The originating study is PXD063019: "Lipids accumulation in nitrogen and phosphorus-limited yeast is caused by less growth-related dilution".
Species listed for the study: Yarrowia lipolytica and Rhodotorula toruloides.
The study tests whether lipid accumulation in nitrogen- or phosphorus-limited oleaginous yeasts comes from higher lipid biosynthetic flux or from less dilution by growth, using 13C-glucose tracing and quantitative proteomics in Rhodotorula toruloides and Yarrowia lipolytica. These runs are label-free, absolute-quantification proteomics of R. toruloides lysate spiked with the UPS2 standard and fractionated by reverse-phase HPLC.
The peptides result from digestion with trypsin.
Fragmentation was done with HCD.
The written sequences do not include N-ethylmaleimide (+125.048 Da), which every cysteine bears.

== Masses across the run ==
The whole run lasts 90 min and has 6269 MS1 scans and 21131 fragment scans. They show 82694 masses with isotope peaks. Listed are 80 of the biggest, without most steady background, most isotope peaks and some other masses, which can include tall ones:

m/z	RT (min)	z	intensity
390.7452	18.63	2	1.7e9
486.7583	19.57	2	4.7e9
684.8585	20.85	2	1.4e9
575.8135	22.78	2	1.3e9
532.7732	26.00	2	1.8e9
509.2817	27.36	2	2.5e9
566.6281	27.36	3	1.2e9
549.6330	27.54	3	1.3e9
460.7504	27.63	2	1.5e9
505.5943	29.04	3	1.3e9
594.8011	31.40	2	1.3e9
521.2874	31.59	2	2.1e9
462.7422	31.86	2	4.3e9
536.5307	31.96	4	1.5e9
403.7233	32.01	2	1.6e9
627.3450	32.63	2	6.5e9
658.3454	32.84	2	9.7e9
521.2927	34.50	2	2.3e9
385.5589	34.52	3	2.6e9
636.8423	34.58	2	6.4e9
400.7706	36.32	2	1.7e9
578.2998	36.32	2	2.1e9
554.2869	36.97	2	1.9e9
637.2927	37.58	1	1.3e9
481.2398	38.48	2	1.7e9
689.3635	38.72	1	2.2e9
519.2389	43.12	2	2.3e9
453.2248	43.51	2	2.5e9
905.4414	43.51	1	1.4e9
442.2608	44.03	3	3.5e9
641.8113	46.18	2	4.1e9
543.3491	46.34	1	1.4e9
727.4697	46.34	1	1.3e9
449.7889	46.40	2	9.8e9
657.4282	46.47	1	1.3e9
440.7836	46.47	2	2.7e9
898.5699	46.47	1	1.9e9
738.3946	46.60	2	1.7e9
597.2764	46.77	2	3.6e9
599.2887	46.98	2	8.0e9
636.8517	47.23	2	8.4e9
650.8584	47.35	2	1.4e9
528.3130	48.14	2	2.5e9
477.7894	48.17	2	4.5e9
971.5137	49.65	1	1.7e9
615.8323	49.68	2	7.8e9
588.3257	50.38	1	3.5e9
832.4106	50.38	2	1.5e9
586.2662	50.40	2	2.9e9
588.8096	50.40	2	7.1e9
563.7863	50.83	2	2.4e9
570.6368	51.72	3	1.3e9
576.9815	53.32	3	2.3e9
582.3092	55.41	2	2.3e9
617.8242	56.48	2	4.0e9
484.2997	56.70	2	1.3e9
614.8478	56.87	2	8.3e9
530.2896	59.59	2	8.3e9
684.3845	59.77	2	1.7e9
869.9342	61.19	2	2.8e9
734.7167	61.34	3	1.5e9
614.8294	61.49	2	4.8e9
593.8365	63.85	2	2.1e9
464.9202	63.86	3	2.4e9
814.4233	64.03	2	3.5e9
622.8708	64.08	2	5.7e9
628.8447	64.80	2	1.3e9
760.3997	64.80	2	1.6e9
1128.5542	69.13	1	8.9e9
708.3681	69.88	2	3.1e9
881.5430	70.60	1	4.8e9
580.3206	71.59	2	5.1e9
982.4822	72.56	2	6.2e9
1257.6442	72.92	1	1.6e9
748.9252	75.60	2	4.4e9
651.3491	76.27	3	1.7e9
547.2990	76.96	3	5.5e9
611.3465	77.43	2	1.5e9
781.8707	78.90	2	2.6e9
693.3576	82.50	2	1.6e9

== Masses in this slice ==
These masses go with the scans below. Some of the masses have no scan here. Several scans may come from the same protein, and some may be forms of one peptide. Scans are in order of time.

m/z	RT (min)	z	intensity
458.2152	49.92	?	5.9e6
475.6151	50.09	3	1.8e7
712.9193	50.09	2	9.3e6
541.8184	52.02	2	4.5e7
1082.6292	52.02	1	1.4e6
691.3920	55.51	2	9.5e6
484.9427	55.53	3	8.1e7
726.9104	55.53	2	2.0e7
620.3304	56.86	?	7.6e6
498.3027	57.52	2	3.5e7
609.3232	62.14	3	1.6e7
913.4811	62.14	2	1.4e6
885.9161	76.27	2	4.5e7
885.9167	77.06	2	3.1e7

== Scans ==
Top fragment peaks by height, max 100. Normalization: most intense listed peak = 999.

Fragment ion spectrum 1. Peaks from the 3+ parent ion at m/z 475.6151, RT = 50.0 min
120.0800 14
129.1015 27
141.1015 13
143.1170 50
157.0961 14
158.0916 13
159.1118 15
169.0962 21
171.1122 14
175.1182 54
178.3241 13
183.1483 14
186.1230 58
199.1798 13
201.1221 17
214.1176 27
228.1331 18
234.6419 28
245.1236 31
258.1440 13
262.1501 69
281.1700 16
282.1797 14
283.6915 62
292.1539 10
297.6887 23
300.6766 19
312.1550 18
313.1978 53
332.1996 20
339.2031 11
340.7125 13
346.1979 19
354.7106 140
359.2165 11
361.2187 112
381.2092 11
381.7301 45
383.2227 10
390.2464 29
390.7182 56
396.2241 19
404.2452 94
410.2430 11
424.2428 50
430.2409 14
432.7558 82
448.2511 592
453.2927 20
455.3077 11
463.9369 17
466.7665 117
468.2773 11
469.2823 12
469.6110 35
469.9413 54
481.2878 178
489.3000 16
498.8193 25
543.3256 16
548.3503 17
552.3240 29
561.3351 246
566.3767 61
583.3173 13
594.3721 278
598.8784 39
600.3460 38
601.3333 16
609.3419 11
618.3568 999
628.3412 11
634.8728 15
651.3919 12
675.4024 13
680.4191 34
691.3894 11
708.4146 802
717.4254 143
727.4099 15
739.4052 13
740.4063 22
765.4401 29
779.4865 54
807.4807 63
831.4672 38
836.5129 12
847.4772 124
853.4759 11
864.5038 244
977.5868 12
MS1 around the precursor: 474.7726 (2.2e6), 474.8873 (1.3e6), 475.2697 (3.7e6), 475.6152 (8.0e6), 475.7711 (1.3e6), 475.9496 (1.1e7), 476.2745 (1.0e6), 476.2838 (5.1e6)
Best hit: GVRPAINVGLSVSR (confident, 99%)
Fragment assignments:
| m/z | ion |
|---|---|
| 129.1015 | a(2)+ |
| 141.1015 | int PA-CO |
| 143.1170 | int GL-CO |
| 157.0961 | b(2)+ |
| 158.0916 | y(1)-NH3+ |
| 169.0962 | int PA |
| 171.1122 | int GL |
| 175.1182 | y(1)+ |
| 186.1230 | int NV-CO |
| 201.1221 | int LS |
| 214.1176 | int NV |
| 228.1331 | int IN |
| 245.1236 | y(2)-NH3+ |
| 258.1440 | int GLS |
| 262.1501 | y(2)+ |
| 281.1700 | y(5)++ |
| 282.1797 | int PAI |
| 297.6887 | b(6)++ |
| 300.6766 | y(6)-H2O++ |
| 313.1978 | b(3)+ |
| 346.1979 | b(7)-NH3++ |
| 354.7106 | b(7)++ |
| 359.2165 | y(7)++ |
| 361.2187 | y(3)+ |
| 396.2241 | int PAIN |
| 404.2452 | b(8)++ |
| 424.2428 | b(9)-NH3++ |
| 430.2409 | y(4)-H2O+ |
| 432.7558 | b(9)++ |
| 448.2511 | y(4)+ |
| 453.2927 | a(5)+ |
| 469.6110 | precursor-H2O+++ |
| 469.9413 | precursor-NH3+++ |
| 481.2878 | b(5)+ |
| 489.3000 | b(10)++ |
| 543.3256 | y(5)-H2O+ |
| 561.3351 | y(5)+ |
| 566.3767 | a(6)+ |
| 594.3721 | b(6)+ |
| 600.3460 | y(6)-H2O+ |
| 601.3333 | y(6)-NH3+ |
| 618.3568 | y(6)+ |
| 634.8728 | y(12)++ |
| 675.4024 | y(13)-H2O++ |
| 680.4191 | a(7)+ |
| 691.3894 | b(7)-NH3+ |
| 708.4146 | b(7)+ |
| 717.4254 | y(7)+ |
| 779.4865 | a(8)+ |
| 807.4807 | b(8)+ |
| 831.4672 | y(8)+ |
| 836.5129 | a(9)+ |
| 847.4772 | b(9)-NH3+ |
| 864.5038 | b(9)+ |
| 977.5868 | b(10)+ |

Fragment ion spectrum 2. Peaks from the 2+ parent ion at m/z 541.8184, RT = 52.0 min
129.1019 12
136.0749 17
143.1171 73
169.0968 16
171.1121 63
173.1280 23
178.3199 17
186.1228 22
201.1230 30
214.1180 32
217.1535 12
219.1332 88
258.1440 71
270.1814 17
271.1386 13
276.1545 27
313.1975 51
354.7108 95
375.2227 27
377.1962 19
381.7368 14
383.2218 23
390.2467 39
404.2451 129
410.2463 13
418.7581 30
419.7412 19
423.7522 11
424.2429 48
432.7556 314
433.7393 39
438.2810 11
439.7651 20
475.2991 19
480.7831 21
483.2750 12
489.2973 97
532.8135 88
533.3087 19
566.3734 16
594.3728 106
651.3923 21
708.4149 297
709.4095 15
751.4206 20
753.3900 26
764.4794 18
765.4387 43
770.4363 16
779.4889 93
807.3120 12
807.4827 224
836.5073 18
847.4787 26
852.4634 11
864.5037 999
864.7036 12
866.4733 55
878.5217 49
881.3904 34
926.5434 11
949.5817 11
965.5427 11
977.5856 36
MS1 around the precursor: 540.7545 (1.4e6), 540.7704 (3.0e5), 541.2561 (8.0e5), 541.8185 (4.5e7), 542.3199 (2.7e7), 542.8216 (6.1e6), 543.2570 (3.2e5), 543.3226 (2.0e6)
Compared with scan 1, this peptide measures about 342.20 Da lighter. Shared peaks include scan 1's b(7)+, b(7)++, b(8)+, b(8)++, b(9)+, b(9)++, b(10)+ and b(10)++. Shifted by that mass: that scan's y(5)+ to 219.1332 (y(2)+ here), y(6)+ to 276.1545 (y(3)+ here), y(7)+ to 375.2227 (y(4)+ here).
Best hit: GVRPAINVGLS (confident, 99%)
Fragment assignments:
| m/z | ion |
|---|---|
| 129.1019 | a(2)+ |
| 143.1171 | int GL-CO |
| 169.0968 | int PA |
| 171.1121 | int GL |
| 186.1228 | int NV-CO |
| 201.1230 | y(2)-H2O+ |
| 214.1180 | int NV |
| 219.1332 | y(2)+ |
| 258.1440 | y(3)-H2O+ |
| 270.1814 | int VGL |
| 271.1386 | int NVG |
| 276.1545 | y(3)+ |
| 313.1975 | b(3)+ |
| 354.7108 | b(7)++ |
| 375.2227 | y(4)+ |
| 404.2451 | b(8)++ |
| 410.2463 | b(4)+ |
| 423.7522 | b(9)-H2O++ |
| 424.2429 | b(9)-NH3++ |
| 432.7556 | b(9)++ |
| 438.2810 | int RPAI |
| 480.7831 | b(10)-NH3++ |
| 489.2973 | b(10)++ |
| 532.8135 | precursor-H2O++ |
| 533.3087 | precursor-NH3++ |
| 566.3734 | a(6)+ |
| 594.3728 | b(6)+ |
| 708.4149 | b(7)+ |
| 770.4363 | y(8)+ |
| 779.4889 | a(8)+ |
| 807.4827 | b(8)+ |
| 836.5073 | a(9)+ |
| 847.4787 | b(9)-NH3+ |
| 864.5037 | b(9)+ |
| 926.5434 | y(9)+ |
| 977.5856 | b(10)+ |

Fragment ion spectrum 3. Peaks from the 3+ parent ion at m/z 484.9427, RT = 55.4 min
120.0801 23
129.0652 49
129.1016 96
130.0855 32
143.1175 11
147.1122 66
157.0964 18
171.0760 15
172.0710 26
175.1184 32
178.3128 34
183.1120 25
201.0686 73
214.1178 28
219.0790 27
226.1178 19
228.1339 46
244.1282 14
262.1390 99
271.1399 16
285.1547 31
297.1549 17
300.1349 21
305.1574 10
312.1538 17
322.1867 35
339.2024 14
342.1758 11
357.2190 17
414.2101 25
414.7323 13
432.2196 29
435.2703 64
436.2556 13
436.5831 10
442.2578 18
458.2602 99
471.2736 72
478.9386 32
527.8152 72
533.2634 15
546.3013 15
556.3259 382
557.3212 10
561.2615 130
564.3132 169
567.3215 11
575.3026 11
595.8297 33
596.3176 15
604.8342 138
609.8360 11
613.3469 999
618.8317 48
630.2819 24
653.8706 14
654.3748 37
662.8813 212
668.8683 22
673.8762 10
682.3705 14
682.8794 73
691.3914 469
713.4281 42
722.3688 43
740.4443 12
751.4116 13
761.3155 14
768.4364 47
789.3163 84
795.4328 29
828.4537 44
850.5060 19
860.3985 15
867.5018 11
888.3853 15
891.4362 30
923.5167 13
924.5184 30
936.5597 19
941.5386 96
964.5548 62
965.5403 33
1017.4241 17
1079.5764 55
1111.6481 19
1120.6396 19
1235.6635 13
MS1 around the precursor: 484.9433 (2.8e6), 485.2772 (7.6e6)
Best hit: AGVNGLLDRVPVDK (confident, 99%)
Fragment assignments:
| m/z | ion |
|---|---|
| 129.0652 | b(2)+ |
| 129.1016 | y(1)-H2O+ |
| 130.0855 | y(1)-NH3+ |
| 147.1122 | y(1)+ |
| 157.0964 | int GV |
| 172.0710 | int NG |
| 214.1178 | int VN |
| 228.1339 | b(3)+ |
| 244.1282 | y(2)-H2O+ |
| 262.1390 | y(2)+ |
| 271.1399 | int GVN |
| 285.1547 | int NGL |
| 312.1538 | int PVD |
| 342.1758 | b(4)+ |
| 357.2190 | y(6)++ |
| 414.7323 | y(7)++ |
| 442.2578 | y(12)+++ |
| 458.2602 | y(4)+ |
| 471.2736 | y(8)++ |
| 478.9386 | precursor-H2O+++ |
| 527.8152 | y(9)++ |
| 556.3259 | y(10)++ |
| 604.8342 | y(11)-NH3++ |
| 613.3469 | y(11)++ |
| 662.8813 | y(12)++ |
| 682.8794 | y(13)-NH3++ |
| 691.3914 | y(13)++ |
| 713.4281 | y(6)+ |
| 828.4537 | y(7)+ |
| 924.5184 | y(8)-NH3+ |
| 941.5386 | y(8)+ |
| 1111.6481 | y(10)+ |

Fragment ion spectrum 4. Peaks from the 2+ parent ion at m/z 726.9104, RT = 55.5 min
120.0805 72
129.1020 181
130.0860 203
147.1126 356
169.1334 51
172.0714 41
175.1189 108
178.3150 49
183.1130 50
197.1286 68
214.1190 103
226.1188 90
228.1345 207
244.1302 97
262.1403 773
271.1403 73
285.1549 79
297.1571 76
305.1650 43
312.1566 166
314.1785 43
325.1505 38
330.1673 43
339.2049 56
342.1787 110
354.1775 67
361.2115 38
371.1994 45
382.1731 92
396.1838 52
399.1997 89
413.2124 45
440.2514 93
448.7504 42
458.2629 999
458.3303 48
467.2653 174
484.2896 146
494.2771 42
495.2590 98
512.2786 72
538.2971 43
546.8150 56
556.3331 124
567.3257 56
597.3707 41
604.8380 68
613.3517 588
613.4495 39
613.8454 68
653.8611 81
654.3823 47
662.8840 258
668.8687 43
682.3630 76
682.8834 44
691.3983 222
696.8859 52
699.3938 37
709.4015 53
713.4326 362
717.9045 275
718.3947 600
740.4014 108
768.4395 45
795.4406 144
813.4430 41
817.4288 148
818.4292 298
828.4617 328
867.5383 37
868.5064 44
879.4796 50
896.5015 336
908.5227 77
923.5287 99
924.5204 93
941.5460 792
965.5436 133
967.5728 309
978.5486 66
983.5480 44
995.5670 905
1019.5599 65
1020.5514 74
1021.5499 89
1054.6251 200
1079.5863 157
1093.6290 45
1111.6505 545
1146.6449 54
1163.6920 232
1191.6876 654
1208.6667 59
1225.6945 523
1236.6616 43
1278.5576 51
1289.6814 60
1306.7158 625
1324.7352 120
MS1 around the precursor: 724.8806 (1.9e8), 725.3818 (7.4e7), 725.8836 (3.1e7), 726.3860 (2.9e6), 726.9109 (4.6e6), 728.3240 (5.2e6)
The same neutral mass as scan 3, in a different charge state and at about the same time. Shared peaks include scan 3's y(6)+, y(7)+, y(8)+, y(10)+, y(10)++, y(11)++, y(12)++ and y(13)++.
Best hit: AGVNGLLDRVPVDK (confident, 99%)
Fragment assignments:
| m/z | ion |
|---|---|
| 129.1020 | y(1)-H2O+ |
| 130.0860 | y(1)-NH3+ |
| 147.1126 | y(1)+ |
| 169.1334 | int VP-CO |
| 172.0714 | int NG |
| 197.1286 | int VP |
| 214.1190 | int VN |
| 228.1345 | b(3)+ |
| 244.1302 | y(2)-H2O+ |
| 262.1403 | y(2)+ |
| 271.1403 | int GVN |
| 285.1549 | int NGL |
| 312.1566 | int PVD |
| 325.1505 | b(4)-NH3+ |
| 342.1787 | b(4)+ |
| 361.2115 | y(3)+ |
| 382.1731 | b(5)-NH3+ |
| 399.1997 | b(5)+ |
| 440.2514 | y(4)-H2O+ |
| 448.7504 | b(9)++ |
| 458.2629 | y(4)+ |
| 484.2896 | a(6)+ |
| 494.2771 | b(6)-H2O+ |
| 495.2590 | b(6)-NH3+ |
| 512.2786 | b(6)+ |
| 538.2971 | b(11)-NH3++ |
| 546.8150 | b(11)++ |
| 556.3331 | y(10)++ |
| 604.8380 | y(11)-NH3++ |
| 613.3517 | y(11)++ |
| 653.8611 | b(13)++ |
| 662.8840 | y(12)++ |
| 682.8834 | y(13)-NH3++ |
| 691.3983 | y(13)++ |
| 713.4326 | y(6)+ |
| 717.9045 | precursor-H2O++ |
| 718.3947 | precursor-NH3++ |
| 740.4014 | b(8)+ |
| 828.4617 | y(7)+ |
| 868.5064 | a(9)+ |
| 879.4796 | b(9)-NH3+ |
| 896.5015 | b(9)+ |
| 923.5287 | y(8)-H2O+ |
| 924.5204 | y(8)-NH3+ |
| 941.5460 | y(8)+ |
| 967.5728 | a(10)+ |
| 978.5486 | b(10)-NH3+ |
| 995.5670 | b(10)+ |
| 1054.6251 | y(9)+ |
| 1093.6290 | y(10)-H2O+ |
| 1111.6505 | y(10)+ |
| 1163.6920 | a(12)+ |
| 1191.6876 | b(12)+ |
| 1208.6667 | y(11)-NH3+ |
| 1225.6945 | y(11)+ |
| 1289.6814 | b(13)-NH3+ |
| 1306.7158 | b(13)+ |

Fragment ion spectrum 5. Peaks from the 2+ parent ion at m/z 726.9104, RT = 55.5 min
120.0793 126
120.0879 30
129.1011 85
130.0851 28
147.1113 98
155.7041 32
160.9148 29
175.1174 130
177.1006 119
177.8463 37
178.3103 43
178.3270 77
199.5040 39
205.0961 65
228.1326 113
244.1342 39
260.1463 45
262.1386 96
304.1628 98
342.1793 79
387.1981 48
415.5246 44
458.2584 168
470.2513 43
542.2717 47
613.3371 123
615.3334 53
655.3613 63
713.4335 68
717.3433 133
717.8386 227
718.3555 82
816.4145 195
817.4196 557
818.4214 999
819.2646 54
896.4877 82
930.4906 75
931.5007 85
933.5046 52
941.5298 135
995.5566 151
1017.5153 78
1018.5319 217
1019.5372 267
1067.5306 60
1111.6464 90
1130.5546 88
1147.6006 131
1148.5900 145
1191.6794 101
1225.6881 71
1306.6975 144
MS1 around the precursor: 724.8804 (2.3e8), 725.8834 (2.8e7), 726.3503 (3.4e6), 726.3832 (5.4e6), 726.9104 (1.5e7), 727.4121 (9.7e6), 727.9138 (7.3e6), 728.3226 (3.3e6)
Same precursor as scan 4 and at about the same time. Recurring here: scan 4's y(1)+, y(2)+, y(4)+, y(6)+, y(8)+, y(10)+, y(11)+ and y(11)++.
Best hit: AGVNGLLDRVPVDK (confident, 99%)
Fragment assignments:
| m/z | ion |
|---|---|
| 129.1011 | y(1)-H2O+ |
| 130.0851 | y(1)-NH3+ |
| 147.1113 | y(1)+ |
| 228.1326 | b(3)+ |
| 262.1386 | y(2)+ |
| 342.1793 | b(4)+ |
| 458.2584 | y(4)+ |
| 613.3371 | y(11)++ |
| 713.4335 | y(6)+ |
| 896.4877 | b(9)+ |
| 941.5298 | y(8)+ |
| 995.5566 | b(10)+ |
| 1111.6464 | y(10)+ |
| 1191.6794 | b(12)+ |
| 1225.6881 | y(11)+ |
| 1306.6975 | b(13)+ |

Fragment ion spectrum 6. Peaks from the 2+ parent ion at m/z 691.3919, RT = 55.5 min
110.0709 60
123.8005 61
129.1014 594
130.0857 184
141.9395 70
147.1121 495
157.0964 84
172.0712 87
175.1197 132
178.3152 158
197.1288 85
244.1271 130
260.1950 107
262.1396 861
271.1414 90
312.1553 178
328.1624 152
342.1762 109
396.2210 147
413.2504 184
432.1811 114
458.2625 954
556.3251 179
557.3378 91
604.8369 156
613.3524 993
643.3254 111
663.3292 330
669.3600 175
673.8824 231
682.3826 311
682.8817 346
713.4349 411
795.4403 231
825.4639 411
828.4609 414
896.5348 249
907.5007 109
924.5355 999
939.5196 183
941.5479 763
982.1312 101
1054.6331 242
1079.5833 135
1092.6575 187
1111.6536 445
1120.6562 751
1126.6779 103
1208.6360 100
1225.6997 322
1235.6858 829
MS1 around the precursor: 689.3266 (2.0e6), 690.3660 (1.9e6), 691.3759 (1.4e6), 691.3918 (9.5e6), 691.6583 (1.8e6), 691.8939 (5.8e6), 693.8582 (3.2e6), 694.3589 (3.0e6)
Compared with scan 4, this peptide measures about 71.04 Da lighter. The two peak together, so the shorter may have broken off the longer in the ion source. The peaks in common include that scan's y(6)+, y(7)+, y(8)+, y(9)+, y(10)+, y(10)++, y(11)+ and y(11)++. Moved by the same mass: scan 4's b(3)+ to 157.0964 (b(2)+ here), b(4)+ to 271.1414 (b(3)+ here), b(5)+ to 328.1624 (b(4)+ here), b(8)+ to 669.3600 (b(7)+ here), b(9)+ to 825.4639 (b(8)+ here).
Best hit: GVNGLLDRVPVDK (confident, 99%)
Fragment assignments:
| m/z | ion |
|---|---|
| 129.1014 | a(2)+ |
| 130.0857 | y(1)-NH3+ |
| 147.1121 | y(1)+ |
| 157.0964 | b(2)+ |
| 172.0712 | int NG |
| 197.1288 | int VP |
| 244.1271 | y(2)-H2O+ |
| 262.1396 | y(2)+ |
| 271.1414 | b(3)+ |
| 312.1553 | int PVD |
| 328.1624 | b(4)+ |
| 458.2625 | y(4)+ |
| 556.3251 | y(10)++ |
| 557.3378 | y(5)+ |
| 604.8369 | y(11)-NH3++ |
| 613.3524 | y(11)++ |
| 669.3600 | b(7)+ |
| 682.8817 | precursor-NH3++ |
| 713.4349 | y(6)+ |
| 825.4639 | b(8)+ |
| 828.4609 | y(7)+ |
| 896.5348 | a(9)+ |
| 907.5007 | b(9)-NH3+ |
| 924.5355 | b(9)+ |
| 941.5479 | y(8)+ |
| 1054.6331 | y(9)+ |
| 1092.6575 | a(11)+ |
| 1111.6536 | y(10)+ |
| 1120.6562 | b(11)+ |
| 1225.6997 | y(11)+ |
| 1235.6858 | b(12)+ |

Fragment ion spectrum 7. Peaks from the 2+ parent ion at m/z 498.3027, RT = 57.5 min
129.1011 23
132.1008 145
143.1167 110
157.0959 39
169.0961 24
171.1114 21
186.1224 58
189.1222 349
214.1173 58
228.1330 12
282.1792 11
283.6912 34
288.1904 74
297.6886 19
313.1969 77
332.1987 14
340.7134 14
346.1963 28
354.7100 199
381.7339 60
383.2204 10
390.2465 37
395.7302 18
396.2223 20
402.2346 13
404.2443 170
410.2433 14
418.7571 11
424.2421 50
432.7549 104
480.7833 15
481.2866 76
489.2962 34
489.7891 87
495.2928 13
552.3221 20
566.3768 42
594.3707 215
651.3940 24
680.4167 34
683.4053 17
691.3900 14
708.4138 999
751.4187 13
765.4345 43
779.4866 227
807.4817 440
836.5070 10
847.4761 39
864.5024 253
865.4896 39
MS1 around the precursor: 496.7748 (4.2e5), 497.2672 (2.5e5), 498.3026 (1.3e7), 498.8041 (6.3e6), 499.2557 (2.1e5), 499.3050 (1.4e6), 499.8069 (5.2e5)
Relative to scan 2, this peptide measures about 87.03 Da lighter. Recurring here: that scan's b(3)+, b(6)+, b(7)+, b(7)++, b(8)+, b(8)++, b(9)+ and b(9)++. Moved by the same mass: that scan's y(2)+ to 132.1008 (y(1)+ here), y(3)+ to 189.1222 (y(2)+ here), y(4)+ to 288.1904 (y(3)+ here), y(8)+ to 683.4053 (y(7)+ here).
Best hit: GVRPAINVGL (confident, 99%)
Fragment assignments:
| m/z | ion |
|---|---|
| 129.1011 | a(2)+ |
| 132.1008 | y(1)+ |
| 157.0959 | b(2)+ |
| 169.0961 | int PA |
| 171.1114 | y(2)-H2O+ |
| 186.1224 | int NV-CO |
| 189.1222 | y(2)+ |
| 214.1173 | int NV |
| 228.1330 | int IN |
| 282.1792 | int PAI |
| 288.1904 | y(3)+ |
| 297.6886 | b(6)++ |
| 313.1969 | b(3)+ |
| 346.1963 | b(7)-NH3++ |
| 354.7100 | b(7)++ |
| 395.7302 | b(8)-NH3++ |
| 396.2223 | int PAIN |
| 402.2346 | y(4)+ |
| 404.2443 | b(8)++ |
| 424.2421 | b(9)-NH3++ |
| 432.7549 | b(9)++ |
| 481.2866 | b(5)+ |
| 489.2962 | precursor-H2O++ |
| 489.7891 | precursor-NH3++ |
| 495.2928 | int PAINV |
| 566.3768 | a(6)+ |
| 594.3707 | b(6)+ |
| 680.4167 | a(7)+ |
| 683.4053 | y(7)+ |
| 691.3900 | b(7)-NH3+ |
| 708.4138 | b(7)+ |
| 779.4866 | a(8)+ |
| 807.4817 | b(8)+ |
| 836.5070 | a(9)+ |
| 847.4761 | b(9)-NH3+ |
| 864.5024 | b(9)+ |

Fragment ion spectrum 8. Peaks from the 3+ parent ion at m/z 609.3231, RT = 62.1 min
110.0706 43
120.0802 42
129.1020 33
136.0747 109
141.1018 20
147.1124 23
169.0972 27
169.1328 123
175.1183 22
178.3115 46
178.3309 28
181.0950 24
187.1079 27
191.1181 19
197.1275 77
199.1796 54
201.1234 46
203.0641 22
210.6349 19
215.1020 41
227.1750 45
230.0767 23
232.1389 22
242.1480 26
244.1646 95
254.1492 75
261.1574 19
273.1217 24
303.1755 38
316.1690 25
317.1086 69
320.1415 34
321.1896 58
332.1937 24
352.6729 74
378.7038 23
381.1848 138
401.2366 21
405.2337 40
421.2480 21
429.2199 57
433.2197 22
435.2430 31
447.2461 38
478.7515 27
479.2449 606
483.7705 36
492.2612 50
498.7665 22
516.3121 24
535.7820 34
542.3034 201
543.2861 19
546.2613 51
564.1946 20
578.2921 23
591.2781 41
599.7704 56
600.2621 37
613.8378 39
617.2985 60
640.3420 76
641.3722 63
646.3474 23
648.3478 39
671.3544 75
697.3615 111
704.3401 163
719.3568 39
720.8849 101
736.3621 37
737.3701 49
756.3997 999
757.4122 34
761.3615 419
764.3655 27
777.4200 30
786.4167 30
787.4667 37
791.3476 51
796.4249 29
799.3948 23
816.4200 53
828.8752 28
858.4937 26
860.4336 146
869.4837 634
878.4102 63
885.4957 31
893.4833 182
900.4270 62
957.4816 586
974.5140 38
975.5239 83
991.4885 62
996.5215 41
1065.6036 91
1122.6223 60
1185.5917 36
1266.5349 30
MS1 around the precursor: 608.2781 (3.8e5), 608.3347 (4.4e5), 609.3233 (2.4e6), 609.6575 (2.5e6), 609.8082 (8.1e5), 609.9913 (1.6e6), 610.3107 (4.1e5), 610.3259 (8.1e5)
Best hit: RTGNIVDIPVGPDM[+15.9949]LGR (confident, 99%)
Fragment assignments:
| m/z | ion |
|---|---|
| 169.1328 | int PV-CO |
| 175.1183 | y(1)+ |
| 187.1079 | int VD-CO |
| 197.1275 | int PV |
| 215.1020 | int VD |
| 232.1389 | y(2)+ |
| 254.1492 | int PVG |
| 321.1896 | b(6)++ |
| 352.6729 | y(6)++ |
| 378.7038 | b(7)++ |
| 381.1848 | y(7)++ |
| 429.2199 | b(4)+ |
| 435.2430 | b(8)++ |
| 447.2461 | y(9)-CH4SO++ |
| 479.2449 | y(9)++ |
| 483.7705 | b(9)++ |
| 492.2612 | y(4)+ |
| 535.7820 | y(10)++ |
| 542.3034 | b(5)+ |
| 543.2861 | y(5)-CH4SO+ |
| 640.3420 | y(6)-CH4SO+ |
| 641.3722 | b(6)+ |
| 697.3615 | y(7)-CH4SO+ |
| 704.3401 | y(6)+ |
| 756.3997 | b(7)+ |
| 761.3615 | y(7)+ |
| 796.4249 | y(8)-CH4SO+ |
| 860.4336 | y(8)+ |
| 869.4837 | b(8)+ |
| 893.4833 | y(9)-CH4SO+ |
| 957.4816 | y(9)+ |
| 1065.6036 | b(10)+ |
| 1122.6223 | b(11)+ |
| 1185.5917 | y(11)+ |

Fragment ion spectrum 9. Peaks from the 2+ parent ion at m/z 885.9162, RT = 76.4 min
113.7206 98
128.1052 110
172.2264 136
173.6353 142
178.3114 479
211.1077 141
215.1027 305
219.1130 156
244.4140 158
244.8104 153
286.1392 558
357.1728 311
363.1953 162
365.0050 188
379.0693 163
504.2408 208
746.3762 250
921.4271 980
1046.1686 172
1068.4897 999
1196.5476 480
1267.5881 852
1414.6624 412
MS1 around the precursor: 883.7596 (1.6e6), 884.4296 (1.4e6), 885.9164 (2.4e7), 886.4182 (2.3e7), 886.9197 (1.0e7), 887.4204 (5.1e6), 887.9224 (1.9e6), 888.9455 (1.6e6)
Best hit: DVAAFAQFGSDLDASTR (confident, 99%)
Fragment assignments:
| m/z | ion |
|---|---|
| 215.1027 | b(2)+ |
| 219.1130 | int AF |
| 286.1392 | b(3)+ |
| 357.1728 | b(4)+ |
| 363.1953 | y(3)+ |
| 504.2408 | b(5)+ |
| 921.4271 | y(9)+ |
| 1068.4897 | y(10)+ |
| 1196.5476 | y(11)+ |
| 1267.5881 | y(12)+ |
| 1414.6624 | y(13)+ |

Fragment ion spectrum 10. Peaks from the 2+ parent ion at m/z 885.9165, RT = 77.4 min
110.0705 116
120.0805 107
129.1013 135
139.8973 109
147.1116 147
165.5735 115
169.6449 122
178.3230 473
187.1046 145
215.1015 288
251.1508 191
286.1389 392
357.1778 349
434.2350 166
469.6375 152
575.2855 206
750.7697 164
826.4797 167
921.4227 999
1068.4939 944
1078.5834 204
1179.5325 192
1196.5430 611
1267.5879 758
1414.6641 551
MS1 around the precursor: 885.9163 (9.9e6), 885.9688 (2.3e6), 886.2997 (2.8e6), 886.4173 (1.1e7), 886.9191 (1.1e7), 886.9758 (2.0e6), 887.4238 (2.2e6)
The same precursor as scan 9. Recurring here: that scan's b(2)+, b(3)+, b(4)+, y(9)+, y(10)+, y(11)+, y(12)+ and y(13)+.
Best hit: DVAAFAQFGSDLDASTR (confident, 99%)
Fragment assignments:
| m/z | ion |
|---|---|
| 120.0805 | immonium F |
| 187.1046 | a(2)+ |
| 215.1015 | b(2)+ |
| 286.1389 | b(3)+ |
| 357.1778 | b(4)+ |
| 434.2350 | y(4)+ |
| 575.2855 | b(6)+ |
| 921.4227 | y(9)+ |
| 1068.4939 | y(10)+ |
| 1179.5325 | y(11)-NH3+ |
| 1196.5430 | y(11)+ |
| 1267.5879 | y(12)+ |
| 1414.6641 | y(13)+ |

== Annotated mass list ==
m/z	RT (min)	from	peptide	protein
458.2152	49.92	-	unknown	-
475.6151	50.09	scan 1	GVRPAINVGLSVSR	ATP synthase subunit alpha (A0A2T0A358)
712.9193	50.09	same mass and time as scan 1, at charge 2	GVRPAINVGLSVSR	ATP synthase subunit alpha (A0A2T0A358)
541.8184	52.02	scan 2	GVRPAINVGLS	ATP synthase subunit alpha (A0A2T0A358)
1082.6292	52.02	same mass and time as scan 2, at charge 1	GVRPAINVGLS	ATP synthase subunit alpha (A0A2T0A358)
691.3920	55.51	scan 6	GVNGLLDRVPVDK	ATP synthase subunit alpha (A0A2T0A358)
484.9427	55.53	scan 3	AGVNGLLDRVPVDK	ATP synthase subunit alpha (A0A2T0A358)
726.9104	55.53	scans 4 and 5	AGVNGLLDRVPVDK	ATP synthase subunit alpha (A0A2T0A358)
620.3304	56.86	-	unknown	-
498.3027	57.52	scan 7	GVRPAINVGL	ATP synthase subunit alpha (A0A2T0A358)
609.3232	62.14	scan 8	RTGNIVDIPVGPDM[+15.9949]LGR	ATP synthase subunit alpha (A0A2T0A358)
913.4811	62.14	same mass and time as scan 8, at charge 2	RTGNIVDIPVGPDM[+15.9949]LGR	ATP synthase subunit alpha (A0A2T0A358)
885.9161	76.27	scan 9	DVAAFAQFGSDLDASTR	ATP synthase subunit alpha (A0A2T0A358)
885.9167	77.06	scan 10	DVAAFAQFGSDLDASTR	ATP synthase subunit alpha (A0A2T0A358)

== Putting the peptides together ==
- Scans 1, 2, 3, 4, 5, 6, 7, 8, 9 and 10: 7 peptides of ATP synthase subunit alpha (AAT19DRAFT_16359, A0A2T0A358). These scans cover residues 116-132, 386-399, 425-441 and 473-486 of its 535 residues.